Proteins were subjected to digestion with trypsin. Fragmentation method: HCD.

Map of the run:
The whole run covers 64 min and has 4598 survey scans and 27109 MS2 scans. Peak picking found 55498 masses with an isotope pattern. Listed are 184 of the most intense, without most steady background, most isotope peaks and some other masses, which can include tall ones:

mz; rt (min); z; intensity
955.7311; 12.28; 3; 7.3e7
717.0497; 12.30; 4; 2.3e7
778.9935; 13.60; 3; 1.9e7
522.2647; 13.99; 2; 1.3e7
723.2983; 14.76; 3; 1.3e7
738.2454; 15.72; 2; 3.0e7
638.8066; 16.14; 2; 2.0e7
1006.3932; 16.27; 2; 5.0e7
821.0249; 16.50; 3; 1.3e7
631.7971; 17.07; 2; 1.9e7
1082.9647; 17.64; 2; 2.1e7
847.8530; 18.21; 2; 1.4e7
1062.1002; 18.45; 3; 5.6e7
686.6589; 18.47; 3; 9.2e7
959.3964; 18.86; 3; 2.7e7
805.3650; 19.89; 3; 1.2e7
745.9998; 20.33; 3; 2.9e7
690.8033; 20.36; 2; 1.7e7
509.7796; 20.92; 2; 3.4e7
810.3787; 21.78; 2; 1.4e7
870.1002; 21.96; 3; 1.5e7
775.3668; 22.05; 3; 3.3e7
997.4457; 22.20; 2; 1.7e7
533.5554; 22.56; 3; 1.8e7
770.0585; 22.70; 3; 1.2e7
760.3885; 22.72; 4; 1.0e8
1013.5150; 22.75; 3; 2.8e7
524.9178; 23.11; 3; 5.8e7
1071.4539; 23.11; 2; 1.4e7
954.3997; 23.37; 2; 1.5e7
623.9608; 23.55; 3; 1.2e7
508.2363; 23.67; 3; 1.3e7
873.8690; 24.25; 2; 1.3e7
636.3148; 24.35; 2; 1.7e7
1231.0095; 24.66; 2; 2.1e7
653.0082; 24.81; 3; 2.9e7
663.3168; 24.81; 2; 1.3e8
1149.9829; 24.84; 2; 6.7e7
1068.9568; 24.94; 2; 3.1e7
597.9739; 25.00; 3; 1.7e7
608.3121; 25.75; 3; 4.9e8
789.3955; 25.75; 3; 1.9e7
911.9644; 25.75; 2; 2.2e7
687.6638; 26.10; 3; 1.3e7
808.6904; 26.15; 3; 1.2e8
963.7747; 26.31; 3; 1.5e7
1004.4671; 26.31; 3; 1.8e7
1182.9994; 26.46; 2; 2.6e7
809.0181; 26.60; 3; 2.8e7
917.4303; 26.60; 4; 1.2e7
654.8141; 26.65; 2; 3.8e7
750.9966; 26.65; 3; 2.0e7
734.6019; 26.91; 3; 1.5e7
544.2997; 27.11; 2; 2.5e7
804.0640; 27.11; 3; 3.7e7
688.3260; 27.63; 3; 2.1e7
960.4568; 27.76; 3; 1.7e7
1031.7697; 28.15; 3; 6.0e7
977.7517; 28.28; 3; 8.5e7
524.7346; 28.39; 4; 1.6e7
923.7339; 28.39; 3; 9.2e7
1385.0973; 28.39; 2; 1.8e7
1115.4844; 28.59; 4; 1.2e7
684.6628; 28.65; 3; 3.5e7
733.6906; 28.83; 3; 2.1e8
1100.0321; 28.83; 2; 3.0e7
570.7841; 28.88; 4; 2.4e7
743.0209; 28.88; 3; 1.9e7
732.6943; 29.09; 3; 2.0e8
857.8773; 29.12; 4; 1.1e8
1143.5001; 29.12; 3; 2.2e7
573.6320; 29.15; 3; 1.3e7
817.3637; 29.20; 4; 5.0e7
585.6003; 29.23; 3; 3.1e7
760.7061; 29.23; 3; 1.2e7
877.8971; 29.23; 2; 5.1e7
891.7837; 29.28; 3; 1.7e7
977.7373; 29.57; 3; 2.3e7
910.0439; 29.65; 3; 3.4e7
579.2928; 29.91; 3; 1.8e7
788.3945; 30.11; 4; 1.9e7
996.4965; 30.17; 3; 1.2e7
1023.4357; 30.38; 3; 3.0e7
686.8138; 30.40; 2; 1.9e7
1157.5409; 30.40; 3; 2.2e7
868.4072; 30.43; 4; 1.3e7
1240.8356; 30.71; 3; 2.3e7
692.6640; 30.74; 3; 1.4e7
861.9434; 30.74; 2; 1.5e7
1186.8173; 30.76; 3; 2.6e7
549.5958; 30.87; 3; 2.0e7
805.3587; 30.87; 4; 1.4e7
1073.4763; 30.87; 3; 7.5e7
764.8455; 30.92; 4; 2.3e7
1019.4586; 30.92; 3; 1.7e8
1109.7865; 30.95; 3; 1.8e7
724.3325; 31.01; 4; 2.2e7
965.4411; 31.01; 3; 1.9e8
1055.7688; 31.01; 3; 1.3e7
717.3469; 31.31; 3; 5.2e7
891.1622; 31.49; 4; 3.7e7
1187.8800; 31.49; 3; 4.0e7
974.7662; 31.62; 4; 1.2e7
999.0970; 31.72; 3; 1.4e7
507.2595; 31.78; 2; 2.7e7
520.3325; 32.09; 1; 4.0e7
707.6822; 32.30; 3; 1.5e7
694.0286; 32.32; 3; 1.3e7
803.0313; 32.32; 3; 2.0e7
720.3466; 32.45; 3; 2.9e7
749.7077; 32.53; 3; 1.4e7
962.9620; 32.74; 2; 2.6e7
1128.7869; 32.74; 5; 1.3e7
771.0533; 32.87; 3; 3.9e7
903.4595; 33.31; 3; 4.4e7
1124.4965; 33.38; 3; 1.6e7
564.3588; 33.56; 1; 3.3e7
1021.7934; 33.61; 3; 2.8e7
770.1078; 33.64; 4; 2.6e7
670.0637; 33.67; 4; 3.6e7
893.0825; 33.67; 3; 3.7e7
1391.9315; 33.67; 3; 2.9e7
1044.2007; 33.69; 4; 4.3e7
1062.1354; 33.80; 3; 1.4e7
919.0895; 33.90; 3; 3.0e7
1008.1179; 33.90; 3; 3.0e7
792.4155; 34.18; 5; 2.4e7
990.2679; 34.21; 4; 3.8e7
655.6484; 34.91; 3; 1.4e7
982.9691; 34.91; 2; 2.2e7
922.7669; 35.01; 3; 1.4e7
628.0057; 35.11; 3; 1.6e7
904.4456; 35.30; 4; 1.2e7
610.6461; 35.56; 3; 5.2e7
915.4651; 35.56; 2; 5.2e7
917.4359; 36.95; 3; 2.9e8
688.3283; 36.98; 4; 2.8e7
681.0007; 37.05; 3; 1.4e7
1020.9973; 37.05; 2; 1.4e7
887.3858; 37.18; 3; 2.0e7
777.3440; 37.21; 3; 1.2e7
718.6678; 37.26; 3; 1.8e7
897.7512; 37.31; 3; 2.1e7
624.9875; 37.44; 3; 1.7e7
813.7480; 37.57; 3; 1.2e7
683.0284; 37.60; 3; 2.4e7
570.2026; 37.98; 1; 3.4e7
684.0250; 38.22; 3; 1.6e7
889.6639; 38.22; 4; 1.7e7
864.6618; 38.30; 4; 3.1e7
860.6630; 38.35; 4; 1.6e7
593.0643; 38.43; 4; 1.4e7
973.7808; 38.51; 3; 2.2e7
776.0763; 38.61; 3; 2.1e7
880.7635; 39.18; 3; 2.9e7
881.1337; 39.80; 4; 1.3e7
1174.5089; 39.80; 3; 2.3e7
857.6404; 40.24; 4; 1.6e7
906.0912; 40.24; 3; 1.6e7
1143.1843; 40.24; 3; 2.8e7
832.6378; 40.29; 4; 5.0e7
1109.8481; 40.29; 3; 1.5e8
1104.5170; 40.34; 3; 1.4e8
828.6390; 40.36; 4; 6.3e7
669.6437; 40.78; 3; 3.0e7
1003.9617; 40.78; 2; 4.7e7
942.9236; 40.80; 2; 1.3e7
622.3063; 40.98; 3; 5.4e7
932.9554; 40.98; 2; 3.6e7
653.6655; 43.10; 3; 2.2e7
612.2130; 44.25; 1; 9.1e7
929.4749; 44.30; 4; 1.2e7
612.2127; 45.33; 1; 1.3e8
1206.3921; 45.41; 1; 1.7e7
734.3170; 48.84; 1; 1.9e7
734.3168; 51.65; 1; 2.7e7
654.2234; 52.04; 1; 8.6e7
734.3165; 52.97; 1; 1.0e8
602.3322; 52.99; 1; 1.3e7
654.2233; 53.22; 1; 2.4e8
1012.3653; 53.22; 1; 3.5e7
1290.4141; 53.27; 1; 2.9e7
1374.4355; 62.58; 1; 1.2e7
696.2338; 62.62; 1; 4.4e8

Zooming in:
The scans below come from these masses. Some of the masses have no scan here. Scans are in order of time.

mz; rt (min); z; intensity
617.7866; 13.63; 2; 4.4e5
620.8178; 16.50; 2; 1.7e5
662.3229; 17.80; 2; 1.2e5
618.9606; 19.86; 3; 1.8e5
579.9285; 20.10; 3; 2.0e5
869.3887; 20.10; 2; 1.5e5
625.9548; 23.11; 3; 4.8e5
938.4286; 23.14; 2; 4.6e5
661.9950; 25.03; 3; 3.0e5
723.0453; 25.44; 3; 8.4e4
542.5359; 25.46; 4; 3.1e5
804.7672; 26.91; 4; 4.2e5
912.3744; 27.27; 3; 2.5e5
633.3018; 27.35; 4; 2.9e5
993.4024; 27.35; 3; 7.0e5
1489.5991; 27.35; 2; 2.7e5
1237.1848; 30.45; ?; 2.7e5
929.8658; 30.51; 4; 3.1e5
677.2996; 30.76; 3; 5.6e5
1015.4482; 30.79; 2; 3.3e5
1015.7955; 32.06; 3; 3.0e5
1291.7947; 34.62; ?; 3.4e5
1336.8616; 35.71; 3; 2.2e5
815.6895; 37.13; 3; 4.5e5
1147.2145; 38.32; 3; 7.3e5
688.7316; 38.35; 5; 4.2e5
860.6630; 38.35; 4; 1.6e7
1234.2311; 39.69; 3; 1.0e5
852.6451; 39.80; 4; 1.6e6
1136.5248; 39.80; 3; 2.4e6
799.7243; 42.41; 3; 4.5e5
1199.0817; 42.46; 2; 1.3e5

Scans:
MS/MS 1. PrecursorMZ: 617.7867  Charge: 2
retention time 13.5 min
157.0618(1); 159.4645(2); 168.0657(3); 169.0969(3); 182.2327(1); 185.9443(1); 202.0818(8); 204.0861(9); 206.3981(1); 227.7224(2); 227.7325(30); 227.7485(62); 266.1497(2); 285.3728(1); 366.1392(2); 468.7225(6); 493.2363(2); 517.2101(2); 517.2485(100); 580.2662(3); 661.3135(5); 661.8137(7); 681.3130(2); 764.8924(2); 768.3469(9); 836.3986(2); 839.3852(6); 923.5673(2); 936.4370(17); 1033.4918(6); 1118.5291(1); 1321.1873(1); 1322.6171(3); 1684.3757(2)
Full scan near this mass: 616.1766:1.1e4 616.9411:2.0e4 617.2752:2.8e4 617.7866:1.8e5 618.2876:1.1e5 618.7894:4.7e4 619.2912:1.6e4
Fragment matches:
ion	m/z
internal PA	169.0969
b2	202.0818
internal PPA	266.1497
y10^2+	468.7225
y5	493.2363
y11^2+	517.2485
y6	580.2662
y7	681.3130
y8	768.3469
y9	839.3852
y10	936.4370
y11	1033.4918
Possible sequences:
1) SNPPASTSSGSSR [very strong]

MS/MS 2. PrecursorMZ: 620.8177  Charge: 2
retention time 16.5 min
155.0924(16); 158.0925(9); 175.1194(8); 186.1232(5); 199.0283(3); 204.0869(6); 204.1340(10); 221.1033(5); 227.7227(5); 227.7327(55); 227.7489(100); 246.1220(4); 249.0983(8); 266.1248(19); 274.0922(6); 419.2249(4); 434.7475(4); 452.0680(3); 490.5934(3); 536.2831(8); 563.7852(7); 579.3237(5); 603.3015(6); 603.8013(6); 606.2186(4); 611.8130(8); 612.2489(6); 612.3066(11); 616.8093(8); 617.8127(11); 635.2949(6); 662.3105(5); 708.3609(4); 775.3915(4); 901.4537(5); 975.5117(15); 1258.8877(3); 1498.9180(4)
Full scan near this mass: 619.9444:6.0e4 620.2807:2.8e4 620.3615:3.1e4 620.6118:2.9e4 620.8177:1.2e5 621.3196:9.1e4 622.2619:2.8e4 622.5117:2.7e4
Fragment matches:
ion	m/z
y2-18	186.1232
y2	204.1340
b2-17	249.0983
b2	266.1248
y4	419.2249
b5	579.3237
prec-18^2+	611.8130
prec-17^2+	612.3066
y6	662.3105
b6	708.3609
y7	775.3915
y9	975.5117
Possible sequences:
1) HQTVLENTNGK [very strong]

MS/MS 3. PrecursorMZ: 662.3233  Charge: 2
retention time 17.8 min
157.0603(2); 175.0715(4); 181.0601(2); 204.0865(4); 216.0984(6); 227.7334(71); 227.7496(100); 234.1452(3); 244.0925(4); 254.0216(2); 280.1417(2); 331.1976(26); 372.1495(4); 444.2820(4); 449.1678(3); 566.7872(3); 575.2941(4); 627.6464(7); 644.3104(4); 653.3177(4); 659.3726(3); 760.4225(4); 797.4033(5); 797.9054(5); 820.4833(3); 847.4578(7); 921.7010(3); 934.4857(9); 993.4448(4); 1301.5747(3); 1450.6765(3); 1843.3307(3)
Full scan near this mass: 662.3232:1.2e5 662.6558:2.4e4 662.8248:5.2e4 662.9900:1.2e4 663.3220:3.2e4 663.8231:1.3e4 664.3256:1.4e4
Fragment matches:
ion	m/z
b2-18	157.0603
b2	175.0715
y2	234.1452
b3-18	244.0925
y3	331.1976
b4-18	372.1495
y4	444.2820
y11^2+	575.2941
prec-18^2+	653.3177
y6	659.3726
y7	760.4225
y8	847.4578
y9	934.4857
b10	993.4448
Possible sequences:
1) SSSQSSTSQLPSK [very strong]

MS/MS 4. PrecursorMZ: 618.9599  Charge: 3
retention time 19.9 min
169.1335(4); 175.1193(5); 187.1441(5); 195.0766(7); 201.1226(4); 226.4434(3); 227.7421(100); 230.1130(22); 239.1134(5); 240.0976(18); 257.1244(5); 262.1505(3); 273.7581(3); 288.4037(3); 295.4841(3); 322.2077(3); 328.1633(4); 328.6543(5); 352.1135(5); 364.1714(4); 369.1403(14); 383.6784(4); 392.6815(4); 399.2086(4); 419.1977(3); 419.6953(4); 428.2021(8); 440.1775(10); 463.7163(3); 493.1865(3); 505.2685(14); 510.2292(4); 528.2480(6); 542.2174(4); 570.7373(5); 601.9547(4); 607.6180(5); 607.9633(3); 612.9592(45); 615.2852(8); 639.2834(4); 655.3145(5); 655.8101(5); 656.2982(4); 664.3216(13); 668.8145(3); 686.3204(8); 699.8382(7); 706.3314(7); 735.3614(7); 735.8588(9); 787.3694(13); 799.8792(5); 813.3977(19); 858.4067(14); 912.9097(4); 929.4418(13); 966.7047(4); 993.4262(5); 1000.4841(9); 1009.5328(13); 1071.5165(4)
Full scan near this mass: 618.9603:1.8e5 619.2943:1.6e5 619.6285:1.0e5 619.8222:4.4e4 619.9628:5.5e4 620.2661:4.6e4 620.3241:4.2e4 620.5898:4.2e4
Fragment matches:
ion	m/z
y1	175.1193
b2-18	239.1134
b2-17	240.0976
b2	257.1244
y2	262.1505
internal AQQ	328.1633
b3-17	369.1403
y3	399.2086
b4-17	440.1775
b5-18	510.2292
b5	528.2480
prec-18^3+	612.9592
y5	615.2852
y13-18^2+	655.3145
y13-17^2+	655.8101
b6	656.2982
y13^2+	664.3216
y6	686.3204
y14^2+	699.8382
y15^2+	735.3614
y15^2+ M+1	735.8588
y7	787.3694
y16^2+	799.8792
y8	858.4067
y9	929.4418
y10	1000.4841
y11	1071.5165
Possible sequences:
1) QQEAAQQAAAATASEHSR [very strong]

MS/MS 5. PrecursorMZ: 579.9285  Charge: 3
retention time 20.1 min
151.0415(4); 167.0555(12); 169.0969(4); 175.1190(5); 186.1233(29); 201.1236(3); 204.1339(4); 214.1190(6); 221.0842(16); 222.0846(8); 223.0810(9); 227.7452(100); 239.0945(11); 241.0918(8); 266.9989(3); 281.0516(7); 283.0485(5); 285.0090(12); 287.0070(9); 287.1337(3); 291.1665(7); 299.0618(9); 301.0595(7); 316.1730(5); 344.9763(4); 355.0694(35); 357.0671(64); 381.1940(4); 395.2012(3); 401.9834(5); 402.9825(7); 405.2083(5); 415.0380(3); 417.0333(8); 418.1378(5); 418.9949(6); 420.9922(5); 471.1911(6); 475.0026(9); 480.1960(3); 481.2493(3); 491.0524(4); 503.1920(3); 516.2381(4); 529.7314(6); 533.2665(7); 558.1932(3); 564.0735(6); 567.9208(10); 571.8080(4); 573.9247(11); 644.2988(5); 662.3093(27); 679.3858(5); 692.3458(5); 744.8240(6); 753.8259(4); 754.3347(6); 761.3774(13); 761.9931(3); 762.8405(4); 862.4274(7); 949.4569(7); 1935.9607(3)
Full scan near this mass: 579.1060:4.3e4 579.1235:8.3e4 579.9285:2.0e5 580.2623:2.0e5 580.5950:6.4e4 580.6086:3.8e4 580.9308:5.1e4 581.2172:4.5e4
Fragment matches:
ion	m/z
a2	186.1233
y2	204.1339
b2	214.1190
internal QGT	287.1337
y3	291.1665
y7^2+	381.1940
y4	405.2083
internal C[Carbamidomethyl]EQ	418.1378
b4	503.1920
y5-17	516.2381
y5	533.2665
prec-18^3+	573.9247
y6-18	644.2988
y6	662.3093
y14-18^2+	753.8259
y7	761.3774
y14^2+	762.8405
y8	862.4274
y9	949.4569
Possible sequences:
1) NVC[Carbamidomethyl]EQGTSTVEQNSGK [very strong]

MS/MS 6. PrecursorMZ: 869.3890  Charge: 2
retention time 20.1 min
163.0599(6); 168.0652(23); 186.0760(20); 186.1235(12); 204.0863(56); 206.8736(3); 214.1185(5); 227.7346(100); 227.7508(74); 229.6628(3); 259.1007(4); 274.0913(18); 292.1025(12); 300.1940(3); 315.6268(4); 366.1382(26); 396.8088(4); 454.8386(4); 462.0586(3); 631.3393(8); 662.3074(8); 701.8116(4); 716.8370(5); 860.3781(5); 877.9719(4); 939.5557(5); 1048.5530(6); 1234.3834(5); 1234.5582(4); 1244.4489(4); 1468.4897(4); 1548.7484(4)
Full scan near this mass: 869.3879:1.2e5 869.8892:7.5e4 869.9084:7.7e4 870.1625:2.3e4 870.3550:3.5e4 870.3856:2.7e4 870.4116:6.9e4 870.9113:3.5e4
Fragment matches:
ion	m/z
a2	186.1235
b2	214.1185
y6	662.3074
prec-18^2+	860.3781
Possible sequences:
1) NVC[Carbamidomethyl]EQGTSTVEQNSGK [weak]

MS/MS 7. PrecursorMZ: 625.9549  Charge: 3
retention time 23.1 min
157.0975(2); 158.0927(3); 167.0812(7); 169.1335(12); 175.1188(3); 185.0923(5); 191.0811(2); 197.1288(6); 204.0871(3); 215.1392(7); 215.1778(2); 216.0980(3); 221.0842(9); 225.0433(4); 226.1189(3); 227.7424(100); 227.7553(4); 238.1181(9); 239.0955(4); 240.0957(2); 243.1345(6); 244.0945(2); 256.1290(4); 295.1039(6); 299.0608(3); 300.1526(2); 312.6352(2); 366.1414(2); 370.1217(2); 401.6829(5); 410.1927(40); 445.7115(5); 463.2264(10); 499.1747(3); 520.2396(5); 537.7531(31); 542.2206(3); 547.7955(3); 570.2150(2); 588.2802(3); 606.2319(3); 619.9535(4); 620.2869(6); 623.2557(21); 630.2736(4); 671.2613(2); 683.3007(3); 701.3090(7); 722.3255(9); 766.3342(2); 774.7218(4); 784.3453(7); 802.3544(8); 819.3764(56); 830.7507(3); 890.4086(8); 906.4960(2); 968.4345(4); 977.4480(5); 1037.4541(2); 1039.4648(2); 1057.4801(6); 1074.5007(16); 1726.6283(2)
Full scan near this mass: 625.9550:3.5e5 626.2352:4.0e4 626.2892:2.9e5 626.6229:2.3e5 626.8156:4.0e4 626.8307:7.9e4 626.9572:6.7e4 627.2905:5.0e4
Fragment matches:
ion	m/z
internal PS-28	157.0975
y1-17	158.0927
internal PS-18	167.0812
internal PV-28	169.1335
y1	175.1188
internal PS	185.0923
internal PV	197.1288
a2	215.1392
internal PSA-18	238.1181
b2	243.1345
internal N[Deamidated]GA	244.0945
internal PSA	256.1290
b3	300.1526
y8-17^2+	401.6829
y8^2+	410.1927
y9^2+	445.7115
y5	463.2264
y11^2+	537.7531
y12^2+	588.2802
y6-17	606.2319
prec-18^3+	619.9535
prec-18^3+ M+1	620.2869
y6	623.2557
b7	630.2736
b8-18	683.3007
b8	701.3090
y7	722.3255
b9-18	784.3453
b9	802.3544
y8	819.3764
y9	890.4086
b11-18	968.4345
y10	977.4480
b12-18	1039.4648
b12	1057.4801
y11	1074.5007
Possible sequences:
1) IEGSN[Deamidated]GAATPSAPVC[Carbamidomethyl]GSGSR [strong]

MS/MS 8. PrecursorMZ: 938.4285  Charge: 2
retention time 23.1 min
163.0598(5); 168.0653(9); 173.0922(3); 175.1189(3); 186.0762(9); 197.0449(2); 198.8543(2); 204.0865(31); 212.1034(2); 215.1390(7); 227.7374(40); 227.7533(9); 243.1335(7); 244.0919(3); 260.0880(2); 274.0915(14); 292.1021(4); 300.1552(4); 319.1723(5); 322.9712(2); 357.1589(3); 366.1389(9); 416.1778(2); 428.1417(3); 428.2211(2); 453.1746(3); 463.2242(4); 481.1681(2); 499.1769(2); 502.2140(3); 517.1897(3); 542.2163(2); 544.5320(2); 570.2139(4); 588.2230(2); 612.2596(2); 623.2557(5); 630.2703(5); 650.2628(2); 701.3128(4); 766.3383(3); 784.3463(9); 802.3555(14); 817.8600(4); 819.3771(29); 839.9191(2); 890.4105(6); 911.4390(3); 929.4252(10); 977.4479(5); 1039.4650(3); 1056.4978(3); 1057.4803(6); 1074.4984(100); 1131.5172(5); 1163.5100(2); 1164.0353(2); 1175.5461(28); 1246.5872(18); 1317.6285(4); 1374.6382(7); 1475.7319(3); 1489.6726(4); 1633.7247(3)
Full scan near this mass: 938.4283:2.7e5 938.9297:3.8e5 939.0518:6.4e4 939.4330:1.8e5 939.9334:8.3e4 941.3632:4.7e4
The same neutral mass as scan 7, in a different charge state and at about the same time. The peaks in common include scan 7's b12, y1, y5, y6, y8, y9, y10 and y11.
Fragment matches:
ion	m/z
internal AT	173.0922
y1	175.1189
a2	215.1390
b2	243.1335
internal N[Deamidated]GA	244.0919
internal GSN[Deamidated]	260.0880
b3	300.1552
y3	319.1723
internal PVC[Carbamidomethyl]	357.1589
y5	463.2242
b5	502.2140
b7-18	612.2596
y6	623.2557
b7	630.2703
b8	701.3128
b9-18	784.3463
b9	802.3555
y8	819.3771
y9	890.4105
prec-18^2+	929.4252
y10	977.4479
b12-18	1039.4650
y11-18	1056.4978
b12	1057.4803
y11	1074.4984
y12	1175.5461
y13	1246.5872
y14	1317.6285
y15	1374.6382
y16	1489.6726
y18	1633.7247
Possible sequences:
1) IEGSN[Deamidated]GAATPSAPVC[Carbamidomethyl]GSGSR [very strong]

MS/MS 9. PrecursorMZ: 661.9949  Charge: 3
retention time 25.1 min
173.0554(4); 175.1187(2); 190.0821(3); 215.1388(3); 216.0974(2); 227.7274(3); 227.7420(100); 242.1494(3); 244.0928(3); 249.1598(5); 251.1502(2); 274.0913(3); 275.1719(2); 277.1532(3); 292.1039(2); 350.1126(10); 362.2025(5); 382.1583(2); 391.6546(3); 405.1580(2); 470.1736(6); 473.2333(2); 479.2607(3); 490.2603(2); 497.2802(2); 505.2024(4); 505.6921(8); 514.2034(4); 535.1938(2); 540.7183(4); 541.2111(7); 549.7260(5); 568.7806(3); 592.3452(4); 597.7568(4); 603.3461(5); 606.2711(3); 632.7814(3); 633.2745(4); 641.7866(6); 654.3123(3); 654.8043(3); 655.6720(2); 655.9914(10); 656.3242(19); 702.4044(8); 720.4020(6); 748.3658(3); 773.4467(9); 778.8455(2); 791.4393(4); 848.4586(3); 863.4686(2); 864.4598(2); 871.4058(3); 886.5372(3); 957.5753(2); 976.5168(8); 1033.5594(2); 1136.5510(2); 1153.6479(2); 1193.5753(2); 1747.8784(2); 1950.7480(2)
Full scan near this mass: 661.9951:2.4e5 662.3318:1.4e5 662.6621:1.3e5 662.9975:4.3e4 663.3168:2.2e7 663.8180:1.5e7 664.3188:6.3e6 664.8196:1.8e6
Fragment matches:
ion	m/z
y2	275.1719
y3	362.2025
b6-18^2+	405.1580
b7-17^2+	470.1736
y4-17	473.2333
y4	490.2603
b8-18^2+	505.2024
b8-17^2+	505.6921
b8^2+	514.2034
b9-18^2+	540.7183
b9-17^2+	541.2111
b9^2+	549.7260
b10-17^2+	597.7568
y5	603.3461
b10^2+	606.2711
b11-18^2+	632.7814
b11-17^2+	633.2745
b11^2+	641.7866
prec-18^3+	655.9914
prec-17^3+	656.3242
y6	702.4044
y7	773.4467
y8	886.5372
y9	957.5753
Possible sequences:
1) QYC[Carbamidomethyl]HTHEAALAVIQSQK [very strong]

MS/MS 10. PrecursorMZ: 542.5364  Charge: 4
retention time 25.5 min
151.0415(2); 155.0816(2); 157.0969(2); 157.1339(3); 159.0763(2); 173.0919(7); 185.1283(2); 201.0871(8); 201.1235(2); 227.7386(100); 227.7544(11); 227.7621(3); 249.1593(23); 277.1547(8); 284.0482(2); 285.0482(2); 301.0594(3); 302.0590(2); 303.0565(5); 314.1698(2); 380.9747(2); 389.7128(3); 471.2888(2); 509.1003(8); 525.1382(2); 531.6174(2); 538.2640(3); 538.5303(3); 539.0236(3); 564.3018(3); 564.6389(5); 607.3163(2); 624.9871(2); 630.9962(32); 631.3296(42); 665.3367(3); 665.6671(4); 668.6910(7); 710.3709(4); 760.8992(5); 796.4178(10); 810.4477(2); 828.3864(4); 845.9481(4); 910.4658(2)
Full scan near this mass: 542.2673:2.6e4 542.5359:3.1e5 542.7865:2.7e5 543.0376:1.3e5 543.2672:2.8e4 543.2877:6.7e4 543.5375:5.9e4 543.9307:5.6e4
Fragment matches:
ion	m/z
internal LA-28	157.1339
internal TG	159.0763
y3-18^2+	173.0919
internal LA	185.1283
internal AE	201.0871
internal TV	201.1235
a2	249.1593
b2	277.1547
internal LAE	314.1698
y16^3+	564.3018
y16^3+ M+1	564.6389
y17^3+	607.3163
y18^3+	630.9962
b18^3+	631.3296
y19^3+	668.6910
y13^2+	710.3709
y14^2+	760.8992
y15^2+	796.4178
y16^2+	845.9481
y17^2+	910.4658
Possible sequences:
1) YLAEVATGEKRATVVESSEK [strong]

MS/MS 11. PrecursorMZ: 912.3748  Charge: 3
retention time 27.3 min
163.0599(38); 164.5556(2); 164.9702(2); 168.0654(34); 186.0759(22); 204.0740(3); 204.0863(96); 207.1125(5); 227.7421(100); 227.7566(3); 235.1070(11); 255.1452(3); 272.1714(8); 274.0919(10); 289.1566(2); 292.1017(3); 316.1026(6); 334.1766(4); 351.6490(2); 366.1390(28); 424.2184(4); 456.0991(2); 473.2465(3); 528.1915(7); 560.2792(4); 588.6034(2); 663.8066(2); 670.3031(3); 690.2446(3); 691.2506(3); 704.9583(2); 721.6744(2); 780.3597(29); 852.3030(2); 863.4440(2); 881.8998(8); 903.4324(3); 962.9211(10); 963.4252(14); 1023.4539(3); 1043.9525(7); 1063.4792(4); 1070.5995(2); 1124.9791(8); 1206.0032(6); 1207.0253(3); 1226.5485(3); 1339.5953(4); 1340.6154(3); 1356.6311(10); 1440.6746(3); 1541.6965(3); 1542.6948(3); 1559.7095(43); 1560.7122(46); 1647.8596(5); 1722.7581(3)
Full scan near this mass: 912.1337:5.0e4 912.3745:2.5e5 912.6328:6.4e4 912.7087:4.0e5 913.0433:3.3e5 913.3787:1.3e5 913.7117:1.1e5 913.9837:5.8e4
Fragment matches:
ion	m/z
ox HexNAc-2H2O	168.0654
ox HexNAc-H2O	186.0759
ox HexNAc	204.0863
a2	207.1125
b2	235.1070
y2-17	255.1452
y2	272.1714
b3	334.1766
ox HexHexNAc	366.1390
y4	473.2465
ox Hex2HexNAc	528.1915
y5	560.2792
Y1^2+	780.3597
Y2^2+	881.8998
Y3^2+	962.9211
Y3^2+ M+1	963.4252
y8	1023.4539
Y4^2+	1043.9525
Y5^2+	1124.9791
Y0	1356.6311
Y1	1559.7095
Y1 M+1	1560.7122
Possible sequences:
1) YAVYWNSSNPR plus an N-glycan near 1378 Da; its composition is open [strong]

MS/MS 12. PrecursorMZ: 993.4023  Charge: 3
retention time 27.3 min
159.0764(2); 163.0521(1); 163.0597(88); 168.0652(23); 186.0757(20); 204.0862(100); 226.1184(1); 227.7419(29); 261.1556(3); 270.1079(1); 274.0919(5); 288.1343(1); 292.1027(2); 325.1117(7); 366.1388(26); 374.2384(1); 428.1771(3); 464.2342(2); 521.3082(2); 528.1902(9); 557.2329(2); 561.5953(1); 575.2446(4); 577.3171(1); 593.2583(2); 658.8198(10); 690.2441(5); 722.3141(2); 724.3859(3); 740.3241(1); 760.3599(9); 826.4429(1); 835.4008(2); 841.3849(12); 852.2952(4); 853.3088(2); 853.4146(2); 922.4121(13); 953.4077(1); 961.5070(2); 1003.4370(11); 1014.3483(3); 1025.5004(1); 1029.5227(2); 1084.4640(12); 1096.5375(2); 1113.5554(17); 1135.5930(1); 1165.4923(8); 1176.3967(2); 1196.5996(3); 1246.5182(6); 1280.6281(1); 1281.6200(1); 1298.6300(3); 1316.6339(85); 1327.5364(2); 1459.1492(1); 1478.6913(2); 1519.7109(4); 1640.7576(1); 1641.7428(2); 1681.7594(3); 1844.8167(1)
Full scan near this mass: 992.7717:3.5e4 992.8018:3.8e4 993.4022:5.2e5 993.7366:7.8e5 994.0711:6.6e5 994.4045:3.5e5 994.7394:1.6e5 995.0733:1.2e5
Fragment matches:
ion	m/z
b2	159.0764
ox HexNAc-2H2O	168.0652
ox HexNAc-H2O	186.0757
ox HexNAc	204.0862
y2	261.1556
b3-18	270.1079
ox HexHexNAc	366.1388
y3	374.2384
b5-18	428.1771
y4	521.3082
ox Hex2HexNAc	528.1902
b6-18	575.2446
b6	593.2583
Y1^2+	658.8198
b7-18	722.3141
b7	740.3241
Y2^2+	760.3599
y7	826.4429
b8-18	835.4008
Y3^2+	841.3849
b8	853.4146
Y4^2+	922.4121
Y5^2+	1003.4370
Y0	1113.5554
Y1	1316.6339
Y2	1519.7109
Y3	1681.7594
Possible sequences:
1) SAEGTFFINK, glycosylated (about 1865 Da of glycan, composition uncertain) [strong]

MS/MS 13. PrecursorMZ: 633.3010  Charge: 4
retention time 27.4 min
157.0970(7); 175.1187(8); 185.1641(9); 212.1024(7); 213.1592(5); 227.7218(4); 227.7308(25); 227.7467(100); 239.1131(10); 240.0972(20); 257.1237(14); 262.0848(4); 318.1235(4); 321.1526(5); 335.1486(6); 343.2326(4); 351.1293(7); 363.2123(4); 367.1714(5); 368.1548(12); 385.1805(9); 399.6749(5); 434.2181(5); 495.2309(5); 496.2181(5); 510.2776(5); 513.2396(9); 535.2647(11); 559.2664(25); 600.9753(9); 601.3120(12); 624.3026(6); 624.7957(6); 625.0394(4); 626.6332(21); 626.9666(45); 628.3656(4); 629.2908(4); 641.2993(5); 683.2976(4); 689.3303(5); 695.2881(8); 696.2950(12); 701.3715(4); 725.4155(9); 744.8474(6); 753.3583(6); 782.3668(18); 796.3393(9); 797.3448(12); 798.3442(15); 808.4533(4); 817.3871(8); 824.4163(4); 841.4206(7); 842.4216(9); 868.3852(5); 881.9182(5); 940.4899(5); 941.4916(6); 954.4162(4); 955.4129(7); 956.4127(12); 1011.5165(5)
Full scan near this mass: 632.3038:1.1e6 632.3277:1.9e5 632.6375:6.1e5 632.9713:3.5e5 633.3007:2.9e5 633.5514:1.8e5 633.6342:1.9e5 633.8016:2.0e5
Fragment matches:
ion	m/z
y1	175.1187
b2-18	239.1131
b2-17	240.0972
b2	257.1237
b3-18	367.1714
b3-17	368.1548
b3	385.1805
b4-18	495.2309
b4-17	496.2181
b4	513.2396
b5	641.2993
y10^2+	689.3303
y5	701.3715
y11-17^2+	744.8474
y11^2+	753.3583
y12^2+	817.3871
Possible sequences:
1) QQQQQQQQQQQQEYHELFR [very strong]
Probably co-isolated: LVEAHGSFVSATC[Carbamidomethyl]TVC[Carbamidomethyl]R (3+), giving b2 213.1592, y2 335.1486, y3 434.2181, y4 535.2647, y6 796.3393, b8 841.4206, b9 940.4899, y8 954.4162

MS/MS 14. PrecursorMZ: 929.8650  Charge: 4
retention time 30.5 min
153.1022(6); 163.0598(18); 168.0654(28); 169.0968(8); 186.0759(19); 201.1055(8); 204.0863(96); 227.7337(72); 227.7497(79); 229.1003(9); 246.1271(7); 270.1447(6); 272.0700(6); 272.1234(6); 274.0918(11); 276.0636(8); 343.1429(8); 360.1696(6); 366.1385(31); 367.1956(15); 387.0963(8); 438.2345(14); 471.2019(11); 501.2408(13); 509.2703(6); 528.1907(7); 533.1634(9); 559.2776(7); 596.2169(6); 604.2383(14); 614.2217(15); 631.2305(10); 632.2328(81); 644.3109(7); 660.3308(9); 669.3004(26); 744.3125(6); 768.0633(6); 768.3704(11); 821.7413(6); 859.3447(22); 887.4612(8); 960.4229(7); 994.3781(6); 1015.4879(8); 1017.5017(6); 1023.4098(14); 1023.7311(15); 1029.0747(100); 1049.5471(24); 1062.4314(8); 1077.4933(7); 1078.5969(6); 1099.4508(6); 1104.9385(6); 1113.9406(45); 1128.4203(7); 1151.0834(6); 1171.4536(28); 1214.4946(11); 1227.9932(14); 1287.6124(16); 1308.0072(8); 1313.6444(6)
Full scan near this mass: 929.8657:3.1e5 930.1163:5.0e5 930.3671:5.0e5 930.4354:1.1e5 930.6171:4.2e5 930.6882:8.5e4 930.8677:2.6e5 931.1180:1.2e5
Fragment matches:
ion	m/z
internal PMN	343.1429
y3	367.1956
y4	438.2345
internal PMNQ	471.2019
y5	509.2703
b5	533.1634
a6	604.2383
b6-18	614.2217
internal PMNQC[Carbamidomethyl]	631.2305
b6	632.2328
y6	669.3004
y13^2+	744.3125
y7	768.3704
y28^3+	1029.0747
y10	1099.4508
y21-18^2+	1104.9385
y21^2+	1113.9406
y22^2+	1171.4536
y11	1214.4946
y23^2+	1227.9932
y24^2+	1308.0072
Possible sequences:
1) GAEC[Carbamidomethyl]DVPMNQC[Carbamidomethyl]IDPSC[Carbamidomethyl]GGHGSC[Carbamidomethyl]IDGNC[Carbamidomethyl]VC[Carbamidomethyl]AAGYK [strong]

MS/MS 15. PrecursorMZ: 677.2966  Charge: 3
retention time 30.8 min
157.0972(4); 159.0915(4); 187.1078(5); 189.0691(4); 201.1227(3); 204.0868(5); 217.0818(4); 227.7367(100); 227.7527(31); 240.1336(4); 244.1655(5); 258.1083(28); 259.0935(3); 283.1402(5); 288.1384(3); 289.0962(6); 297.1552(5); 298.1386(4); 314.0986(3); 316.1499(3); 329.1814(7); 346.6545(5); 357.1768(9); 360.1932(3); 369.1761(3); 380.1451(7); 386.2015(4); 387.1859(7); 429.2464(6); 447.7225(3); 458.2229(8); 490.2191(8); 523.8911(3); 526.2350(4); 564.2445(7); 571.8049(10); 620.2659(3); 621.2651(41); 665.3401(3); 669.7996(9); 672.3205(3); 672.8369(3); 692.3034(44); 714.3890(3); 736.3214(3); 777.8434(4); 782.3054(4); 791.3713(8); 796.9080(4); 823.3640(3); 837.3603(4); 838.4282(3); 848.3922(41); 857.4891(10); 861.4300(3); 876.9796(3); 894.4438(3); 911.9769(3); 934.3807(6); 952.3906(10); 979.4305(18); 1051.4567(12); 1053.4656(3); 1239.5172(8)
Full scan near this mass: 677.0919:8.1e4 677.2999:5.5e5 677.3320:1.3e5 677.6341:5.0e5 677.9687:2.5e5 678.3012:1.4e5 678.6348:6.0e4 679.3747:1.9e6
Fragment matches:
ion	m/z
internal GV	157.0972
internal MG	189.0691
internal VT	201.1227
internal SE	217.0818
b3	258.1083
internal VMG	288.1384
internal C[Carbamidomethyl]Q	289.0962
internal DVT-18	298.1386
internal DVT	316.1499
a4	329.1814
y6^2+	346.6545
b4	357.1768
internal TYD	380.1451
y3-18	386.2015
y3-17	387.1859
b5	458.2229
y9^2+	490.2191
y4	564.2445
y5	621.2651
y6	692.3034
b7	736.3214
y7	791.3713
y15^2+	837.3603
y8	848.3922
b9-18	934.3807
b9	952.3906
y9	979.4305
b10	1051.4567
b12	1239.5172
Possible sequences:
1) AADVTYDSEVMGVAGC[Carbamidomethyl]QEK [very strong]

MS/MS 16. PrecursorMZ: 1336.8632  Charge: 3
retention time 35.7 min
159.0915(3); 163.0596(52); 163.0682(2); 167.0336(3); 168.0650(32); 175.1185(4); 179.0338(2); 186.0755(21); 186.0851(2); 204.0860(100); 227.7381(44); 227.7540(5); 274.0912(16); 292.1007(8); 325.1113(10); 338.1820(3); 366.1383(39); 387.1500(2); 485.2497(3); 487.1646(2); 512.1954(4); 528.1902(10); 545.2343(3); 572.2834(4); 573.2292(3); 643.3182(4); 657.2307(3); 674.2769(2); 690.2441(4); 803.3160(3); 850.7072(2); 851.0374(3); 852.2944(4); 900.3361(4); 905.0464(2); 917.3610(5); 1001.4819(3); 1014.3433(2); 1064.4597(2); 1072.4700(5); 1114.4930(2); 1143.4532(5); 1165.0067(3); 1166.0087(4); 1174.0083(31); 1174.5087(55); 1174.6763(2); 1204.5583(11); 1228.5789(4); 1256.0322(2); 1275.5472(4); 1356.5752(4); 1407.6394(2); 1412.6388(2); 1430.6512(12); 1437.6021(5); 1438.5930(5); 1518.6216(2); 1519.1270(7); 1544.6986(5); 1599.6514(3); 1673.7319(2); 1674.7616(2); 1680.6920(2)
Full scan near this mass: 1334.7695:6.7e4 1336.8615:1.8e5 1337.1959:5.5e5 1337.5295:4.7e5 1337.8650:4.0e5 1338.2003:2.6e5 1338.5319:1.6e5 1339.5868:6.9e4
Fragment matches:
ion	m/z
immonium W	159.0915
ox HexNAc-2H2O	168.0650
y1	175.1185
ox HexNAc-H2O	186.0755
internal NA	186.0851
ox HexNAc	204.0860
y2	338.1820
ox HexHexNAc	366.1383
b4	387.1500
y3	485.2497
ox Hex2HexNAc	528.1902
a5	545.2343
y4	572.2834
b5	573.2292
y5	643.3182
b6	674.2769
b7	803.3160
Y2^3+	850.7072
Y2^3+ M+1	851.0374
b8-17	900.3361
b8	917.3610
y8	1001.4819
Y0^2+	1072.4700
b10	1143.4532
Y1^2+	1174.0083
Y1^2+ M+1	1174.5087
Y2^2+	1275.5472
Y3^2+	1356.5752
Y4^2+	1437.6021
Y5^2+	1518.6216
Y5^2+ M+1	1519.1270
Possible sequences:
1) AAEDWTENPEPFNASFYR with an N-glycan of about 1865 Da, composition not settled [strong]

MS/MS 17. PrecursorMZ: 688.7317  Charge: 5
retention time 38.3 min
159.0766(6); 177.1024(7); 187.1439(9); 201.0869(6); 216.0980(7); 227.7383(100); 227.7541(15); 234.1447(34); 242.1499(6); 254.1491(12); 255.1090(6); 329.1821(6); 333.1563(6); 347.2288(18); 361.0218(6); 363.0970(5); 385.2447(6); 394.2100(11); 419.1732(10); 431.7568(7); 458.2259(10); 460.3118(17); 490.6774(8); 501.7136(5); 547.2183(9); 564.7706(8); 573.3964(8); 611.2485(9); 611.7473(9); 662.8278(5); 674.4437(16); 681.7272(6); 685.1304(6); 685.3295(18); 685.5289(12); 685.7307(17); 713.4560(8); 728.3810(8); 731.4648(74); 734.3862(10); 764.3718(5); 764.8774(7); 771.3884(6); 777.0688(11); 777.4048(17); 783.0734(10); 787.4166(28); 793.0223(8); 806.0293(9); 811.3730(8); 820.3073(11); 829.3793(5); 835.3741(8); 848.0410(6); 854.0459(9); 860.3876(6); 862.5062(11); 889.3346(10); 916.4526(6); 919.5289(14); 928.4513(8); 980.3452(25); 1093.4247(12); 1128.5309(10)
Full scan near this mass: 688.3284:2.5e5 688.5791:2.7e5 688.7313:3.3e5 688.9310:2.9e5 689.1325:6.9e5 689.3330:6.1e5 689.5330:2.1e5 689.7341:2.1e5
Fragment matches:
ion	m/z
internal GT	159.0766
internal EA	201.0869
internal GGT	216.0980
y2	234.1447
internal LQ	242.1499
b3	329.1821
internal QGF	333.1563
y3	347.2288
internal SC[Carbamidomethyl]D	363.0970
internal GTLL	385.2447
y8^2+	431.7568
b4	458.2259
y4	460.3118
b8^2+	490.6774
b9^2+	547.2183
y5	573.3964
b10^2+	611.2485
b10^2+ M+1	611.7473
y6	674.4437
prec-18^5+	685.1304
prec-17^5+	685.3295
prec-17^5+ M+1	685.5289
prec-17^5+ M+2	685.7307
y7-18	713.4560
y7	731.4648
y24^3+	783.0734
b22^3+	793.0223
b7	820.3073
y8	862.5062
y9	919.5289
b8	980.3452
b9	1093.4247
Possible sequences:
1) KEAESC[Carbamidomethyl]DC[Carbamidomethyl]LQGFQLTHSLGGGTGSGMGTLLISK [moderate]
2) KEAESC[Carbamidomethyl]DC[Carbamidomethyl]LQGFQLTHSLGGGTGSGMGTLLLSK [very weak]
Probably co-isolated: AYHEQLSVAEITNAC[Carbamidomethyl]FEPANQMVK (4+), giving y7 787.4166, b7 829.3793, y8 916.4526, b8 928.4513, b10 1128.5309

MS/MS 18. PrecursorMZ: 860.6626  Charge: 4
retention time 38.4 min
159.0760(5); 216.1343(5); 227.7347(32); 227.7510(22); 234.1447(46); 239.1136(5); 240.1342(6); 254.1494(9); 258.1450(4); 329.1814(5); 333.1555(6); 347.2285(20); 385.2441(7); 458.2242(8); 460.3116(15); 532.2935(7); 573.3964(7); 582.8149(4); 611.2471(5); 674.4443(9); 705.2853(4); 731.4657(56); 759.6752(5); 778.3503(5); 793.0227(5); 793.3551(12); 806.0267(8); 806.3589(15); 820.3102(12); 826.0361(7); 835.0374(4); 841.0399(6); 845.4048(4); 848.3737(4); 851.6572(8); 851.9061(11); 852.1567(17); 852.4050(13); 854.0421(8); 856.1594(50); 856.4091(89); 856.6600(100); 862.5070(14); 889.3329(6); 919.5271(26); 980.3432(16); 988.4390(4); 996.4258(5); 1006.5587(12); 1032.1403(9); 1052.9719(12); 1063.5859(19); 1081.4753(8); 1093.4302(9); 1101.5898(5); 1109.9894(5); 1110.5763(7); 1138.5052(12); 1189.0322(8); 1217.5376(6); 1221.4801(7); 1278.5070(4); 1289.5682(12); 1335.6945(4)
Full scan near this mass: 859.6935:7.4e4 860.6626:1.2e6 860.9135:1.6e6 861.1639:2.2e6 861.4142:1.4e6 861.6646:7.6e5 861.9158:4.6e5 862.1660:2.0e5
Fragment matches:
ion	m/z
internal GT	159.0760
y2-18	216.1343
y2	234.1447
internal TH	239.1136
b2-18	240.1342
b2	258.1450
b3	329.1814
internal QGF	333.1555
y3	347.2285
internal GTLL	385.2441
b4	458.2242
y4	460.3116
y11^2+	532.2935
y5	573.3964
y12^2+	582.8149
b10^2+	611.2471
y6	674.4443
b6	705.2853
y7	731.4657
b22^3+	793.0227
b22^3+ M+1	793.3551
b7	820.3102
b24^3+	841.0399
prec-18^4+	856.1594
prec-17^4+	856.4091
prec-17^4+ M+1	856.6600
y8	862.5070
y9	919.5271
b8	980.3432
b17^2+	996.4258
y10	1006.5587
b18^2+	1052.9719
y11	1063.5859
b19^2+	1081.4753
b9	1093.4302
b20^2+	1109.9894
b21^2+	1138.5052
b22^2+	1189.0322
b23^2+	1217.5376
b10	1221.4801
b11	1278.5070
b25^2+	1289.5682
y15	1335.6945
Possible sequences:
1) KEAESC[Carbamidomethyl]DC[Carbamidomethyl]LQGFQLTHSLGGGTGSGMGTLLISK [strong]
2) KEAESC[Carbamidomethyl]DC[Carbamidomethyl]LQGFQLTHSLGGGTGSGMGTLLLSK [very weak]

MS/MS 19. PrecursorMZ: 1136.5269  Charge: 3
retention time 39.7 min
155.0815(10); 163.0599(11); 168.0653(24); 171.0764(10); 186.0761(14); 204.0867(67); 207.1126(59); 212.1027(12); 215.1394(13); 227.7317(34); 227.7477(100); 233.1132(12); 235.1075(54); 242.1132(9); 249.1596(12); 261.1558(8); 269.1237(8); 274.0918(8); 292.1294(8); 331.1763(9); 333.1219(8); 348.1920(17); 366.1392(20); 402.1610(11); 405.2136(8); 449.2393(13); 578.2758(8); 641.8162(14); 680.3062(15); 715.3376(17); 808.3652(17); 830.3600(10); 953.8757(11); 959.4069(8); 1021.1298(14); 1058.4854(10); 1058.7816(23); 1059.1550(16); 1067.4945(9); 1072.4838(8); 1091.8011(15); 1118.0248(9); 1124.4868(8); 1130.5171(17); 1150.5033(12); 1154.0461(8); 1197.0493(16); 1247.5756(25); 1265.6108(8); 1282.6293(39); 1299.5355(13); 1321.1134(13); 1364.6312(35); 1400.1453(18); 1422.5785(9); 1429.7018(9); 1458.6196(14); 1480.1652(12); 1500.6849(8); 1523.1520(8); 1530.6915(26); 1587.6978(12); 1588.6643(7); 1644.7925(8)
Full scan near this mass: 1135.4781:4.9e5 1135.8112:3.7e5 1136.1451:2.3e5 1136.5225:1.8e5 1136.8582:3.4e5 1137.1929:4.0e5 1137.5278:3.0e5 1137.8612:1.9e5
Fragment matches:
ion	m/z
a2	207.1126
internal IT	215.1394
b2	235.1075
y2	261.1558
internal TC[Carbamidomethyl]A	333.1219
b3	348.1920
b4	449.2393
y5	578.2758
y11^2+	641.8162
b6	680.3062
y6	715.3376
y7	830.3600
y8	959.4069
y19-18^2+	1058.4854
y19^2+	1067.4945
y9	1072.4838
y20^2+	1118.0248
prec-18^3+	1130.5171
y22^2+	1197.0493
y23^2+	1247.5756
y11-17	1265.6108
y11	1282.6293
y24^2+	1321.1134
y25^2+	1364.6312
y26^2+	1400.1453
y12	1429.7018
y27^2+	1480.1652
b28-18^2+	1500.6849
y28^2+	1530.6915
y14	1644.7925
Possible sequences:
1) AYITC[Carbamidomethyl]ASFTSATESTTANTFPLLEDHTSENK [very strong]

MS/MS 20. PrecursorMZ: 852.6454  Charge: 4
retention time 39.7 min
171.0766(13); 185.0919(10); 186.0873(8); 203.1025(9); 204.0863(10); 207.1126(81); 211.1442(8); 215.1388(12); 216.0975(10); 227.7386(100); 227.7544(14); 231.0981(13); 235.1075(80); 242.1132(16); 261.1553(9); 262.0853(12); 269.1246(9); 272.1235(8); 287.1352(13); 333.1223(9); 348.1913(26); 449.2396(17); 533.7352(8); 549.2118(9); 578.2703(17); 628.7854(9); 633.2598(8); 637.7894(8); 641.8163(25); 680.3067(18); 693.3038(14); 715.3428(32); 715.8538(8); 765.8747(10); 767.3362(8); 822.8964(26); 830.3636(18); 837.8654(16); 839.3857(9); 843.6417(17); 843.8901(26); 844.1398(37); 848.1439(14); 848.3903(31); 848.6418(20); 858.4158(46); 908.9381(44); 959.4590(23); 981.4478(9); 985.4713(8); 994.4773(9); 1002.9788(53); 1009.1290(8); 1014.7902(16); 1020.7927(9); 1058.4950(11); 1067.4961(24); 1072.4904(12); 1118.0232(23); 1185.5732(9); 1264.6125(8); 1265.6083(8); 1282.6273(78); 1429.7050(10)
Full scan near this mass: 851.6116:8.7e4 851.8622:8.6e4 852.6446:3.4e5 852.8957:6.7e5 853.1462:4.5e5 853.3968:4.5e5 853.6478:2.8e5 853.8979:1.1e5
Same neutral mass as scan 19, at another charge and at about the same time. Recurring here: scan 19's y6, y7, y9, y11, y11^2+, y12, y19^2+ and y20^2+.
Fragment matches:
ion	m/z
internal TT-18	185.0919
internal AN	186.0873
internal TT	203.1025
a2	207.1126
internal PL	211.1442
internal IT	215.1388
internal NT	216.0975
internal TE	231.0981
b2	235.1075
y2	261.1553
internal TC[Carbamidomethyl]	262.0853
internal TAN-18	269.1246
internal TAN	287.1352
internal TC[Carbamidomethyl]A	333.1223
b3	348.1913
b4	449.2396
y11^2+	641.8163
b6	680.3067
y6	715.3428
y13^2+	765.8747
b7	767.3362
y14^2+	822.8964
y7	830.3636
prec-18^4+	848.1439
prec-17^4+	848.3903
prec-17^4+ M+1	848.6418
y15^2+	858.4158
y16^2+	908.9381
y17^2+	959.4590
y18^2+	1002.9788
y28^3+	1020.7927
y29^3+	1058.4950
y19^2+	1067.4961
y9	1072.4904
y20^2+	1118.0232
y10	1185.5732
y11-18	1264.6125
y11-17	1265.6083
y11	1282.6273
y12	1429.7050
Possible sequences:
1) AYITC[Carbamidomethyl]ASFTSATESTTANTFPLLEDHTSENK [very strong]

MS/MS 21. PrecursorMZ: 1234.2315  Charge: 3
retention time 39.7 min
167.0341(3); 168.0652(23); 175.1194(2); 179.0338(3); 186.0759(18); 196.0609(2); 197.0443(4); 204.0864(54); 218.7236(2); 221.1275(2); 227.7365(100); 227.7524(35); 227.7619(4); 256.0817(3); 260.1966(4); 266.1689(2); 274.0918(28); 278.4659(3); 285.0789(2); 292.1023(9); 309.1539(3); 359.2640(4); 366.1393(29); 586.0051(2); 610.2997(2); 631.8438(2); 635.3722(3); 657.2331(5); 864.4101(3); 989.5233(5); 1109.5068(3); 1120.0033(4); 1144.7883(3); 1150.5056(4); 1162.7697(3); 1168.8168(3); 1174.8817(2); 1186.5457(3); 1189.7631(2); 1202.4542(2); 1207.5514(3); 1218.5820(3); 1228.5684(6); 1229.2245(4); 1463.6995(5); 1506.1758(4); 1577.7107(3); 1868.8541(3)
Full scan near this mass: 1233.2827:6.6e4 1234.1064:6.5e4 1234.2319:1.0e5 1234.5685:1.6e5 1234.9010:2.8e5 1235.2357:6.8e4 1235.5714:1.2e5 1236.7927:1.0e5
Fragment matches:
ion	m/z
y2	260.1966
y3	359.2640
y5	635.3722
b8	864.4101
y8	989.5233
y20^2+	1109.5068
y10	1218.5820
prec-17^3+	1228.5684
y13	1463.6995
y14-17	1577.7107
Possible sequences:
1) YGSLNSLESTSSSGIGSYSTQMSGTDNPEQFEVLK [weak]

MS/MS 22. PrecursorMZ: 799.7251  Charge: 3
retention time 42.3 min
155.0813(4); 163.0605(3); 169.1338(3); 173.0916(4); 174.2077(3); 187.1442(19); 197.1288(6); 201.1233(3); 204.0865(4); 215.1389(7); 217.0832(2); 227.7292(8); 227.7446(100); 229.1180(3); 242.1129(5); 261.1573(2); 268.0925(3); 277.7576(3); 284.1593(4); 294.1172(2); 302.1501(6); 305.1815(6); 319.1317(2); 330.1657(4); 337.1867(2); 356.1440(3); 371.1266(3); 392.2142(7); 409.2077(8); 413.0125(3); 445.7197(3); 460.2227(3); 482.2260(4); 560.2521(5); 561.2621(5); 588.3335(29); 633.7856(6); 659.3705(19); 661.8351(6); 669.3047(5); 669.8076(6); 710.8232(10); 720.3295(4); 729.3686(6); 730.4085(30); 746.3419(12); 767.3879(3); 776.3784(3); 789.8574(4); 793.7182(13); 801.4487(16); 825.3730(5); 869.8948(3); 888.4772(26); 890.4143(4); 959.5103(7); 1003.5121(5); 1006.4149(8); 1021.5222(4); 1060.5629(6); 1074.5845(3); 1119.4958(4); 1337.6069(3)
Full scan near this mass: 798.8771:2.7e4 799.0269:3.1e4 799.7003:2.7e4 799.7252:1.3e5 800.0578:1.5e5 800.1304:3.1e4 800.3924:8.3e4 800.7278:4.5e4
Fragment matches:
ion	m/z
internal AT-18	155.0813
internal AT	173.0916
a2	187.1442
b2-18	197.1288
y2-17	201.1233
b2	215.1389
internal DT	217.0832
internal ID	229.1180
internal IF	261.1573
internal PVS	284.1593
y3	305.1815
b3	330.1657
y4	392.2142
internal PPVD	409.2077
y6	588.3335
y7	659.3705
y8	730.4085
prec-18^3+	793.7182
y9	801.4487
y10	888.4772
y11	959.5103
b9	1006.4149
b10-98	1021.5222
y12	1060.5629
b10	1119.4958
b12	1337.6069
Possible sequences:
1) TIDTS[Phospho]PPVDIFATASAAAPVSSAK [strong]
2) TIDT[Phospho]SPPVDIFATASAAAPVSSAK [very weak]

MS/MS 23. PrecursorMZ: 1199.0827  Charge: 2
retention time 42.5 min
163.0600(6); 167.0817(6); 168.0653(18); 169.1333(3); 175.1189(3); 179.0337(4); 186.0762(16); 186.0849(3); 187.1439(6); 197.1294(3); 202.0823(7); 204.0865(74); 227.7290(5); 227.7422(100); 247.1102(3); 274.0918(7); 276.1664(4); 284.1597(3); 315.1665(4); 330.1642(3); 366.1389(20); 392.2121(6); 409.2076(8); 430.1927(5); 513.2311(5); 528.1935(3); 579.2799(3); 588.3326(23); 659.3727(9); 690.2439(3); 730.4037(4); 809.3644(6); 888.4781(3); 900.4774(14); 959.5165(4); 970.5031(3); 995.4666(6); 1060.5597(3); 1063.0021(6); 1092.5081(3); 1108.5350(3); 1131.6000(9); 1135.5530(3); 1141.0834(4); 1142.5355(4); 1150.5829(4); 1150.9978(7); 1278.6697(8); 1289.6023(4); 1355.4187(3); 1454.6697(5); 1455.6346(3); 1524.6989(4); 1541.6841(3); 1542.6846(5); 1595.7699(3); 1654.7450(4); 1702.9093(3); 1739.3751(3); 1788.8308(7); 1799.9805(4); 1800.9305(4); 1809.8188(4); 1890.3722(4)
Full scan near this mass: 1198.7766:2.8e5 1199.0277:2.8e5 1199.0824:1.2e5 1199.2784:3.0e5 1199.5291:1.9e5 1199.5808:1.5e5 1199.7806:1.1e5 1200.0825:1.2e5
Same neutral mass as scan 22, at another charge and at about the same time. Recurring here: that scan's b3, y4, y6, y7, y8, y10, y11 and y12.
Fragment matches:
ion	m/z
a2	187.1439
b2-18	197.1294
internal PVS	284.1597
b3	330.1642
y4	392.2121
internal PPVD	409.2076
y6	588.3326
y7	659.3727
y8	730.4037
y10	888.4781
y19^2+	900.4774
y11	959.5165
y12	1060.5597
y13	1131.6000
y14	1278.6697
y18	1702.9093
y19	1799.9805
b18	1809.8188
Possible sequences:
1) TIDTS[Phospho]PPVDIFATASAAAPVSSAK [strong]
2) TIDT[Phospho]SPPVDIFATASAAAPVSSAK [very weak]

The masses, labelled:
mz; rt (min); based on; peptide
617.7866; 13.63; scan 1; SNPPASTSSGSSR
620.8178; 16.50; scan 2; HQTVLENTNGK
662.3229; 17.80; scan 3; SSSQSSTSQLPSK
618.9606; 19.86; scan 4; QQEAAQQAAAATASEHSR
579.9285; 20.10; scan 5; NVC[Carbamidomethyl]EQGTSTVEQNSGK
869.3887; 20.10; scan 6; NVC[Carbamidomethyl]EQGTSTVEQNSGK (uncertain)
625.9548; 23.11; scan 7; IEGSN[Deamidated]GAATPSAPVC[Carbamidomethyl]GSGSR
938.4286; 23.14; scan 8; IEGSN[Deamidated]GAATPSAPVC[Carbamidomethyl]GSGSR
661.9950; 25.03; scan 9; QYC[Carbamidomethyl]HTHEAALAVIQSQK
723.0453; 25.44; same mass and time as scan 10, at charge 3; YLAEVATGEKRATVVESSEK
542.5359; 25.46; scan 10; YLAEVATGEKRATVVESSEK
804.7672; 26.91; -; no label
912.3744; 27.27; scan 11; YAVYWNSSNPR plus an N-glycan near 1378 Da; its composition is open
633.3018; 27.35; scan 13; QQQQQQQQQQQQEYHELFR
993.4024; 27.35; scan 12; SAEGTFFINK carrying about 1865 Da of N-glycan of unsettled composition
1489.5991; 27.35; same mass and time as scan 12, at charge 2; SAEGTFFINK, glycosylated (about 1865 Da of glycan, composition uncertain)
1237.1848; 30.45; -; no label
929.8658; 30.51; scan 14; GAEC[Carbamidomethyl]DVPMNQC[Carbamidomethyl]IDPSC[Carbamidomethyl]GGHGSC[Carbamidomethyl]IDGNC[Carbamidomethyl]VC[Carbamidomethyl]AAGYK
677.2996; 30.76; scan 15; AADVTYDSEVMGVAGC[Carbamidomethyl]QEK
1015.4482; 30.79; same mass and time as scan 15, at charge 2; AADVTYDSEVMGVAGC[Carbamidomethyl]QEK
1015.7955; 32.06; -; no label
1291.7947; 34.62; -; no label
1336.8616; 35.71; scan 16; AAEDWTENPEPFNASFYR carrying about 1865 Da of N-glycan of unsettled composition
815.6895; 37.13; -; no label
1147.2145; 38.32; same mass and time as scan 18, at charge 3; KEAESC[Carbamidomethyl]DC[Carbamidomethyl]LQGFQLTHSLGGGTGSGMGTLLISK
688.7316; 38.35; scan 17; KEAESC[Carbamidomethyl]DC[Carbamidomethyl]LQGFQLTHSLGGGTGSGMGTLLISK (I or L uncertain)
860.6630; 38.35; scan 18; KEAESC[Carbamidomethyl]DC[Carbamidomethyl]LQGFQLTHSLGGGTGSGMGTLLISK
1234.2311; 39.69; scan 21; YGSLNSLESTSSSGIGSYSTQMSGTDNPEQFEVLK (uncertain)
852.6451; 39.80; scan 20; AYITC[Carbamidomethyl]ASFTSATESTTANTFPLLEDHTSENK
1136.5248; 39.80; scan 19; AYITC[Carbamidomethyl]ASFTSATESTTANTFPLLEDHTSENK
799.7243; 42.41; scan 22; TIDTS[Phospho]PPVDIFATASAAAPVSSAK (site uncertain)
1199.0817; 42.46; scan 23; TIDTS[Phospho]PPVDIFATASAAAPVSSAK (site uncertain)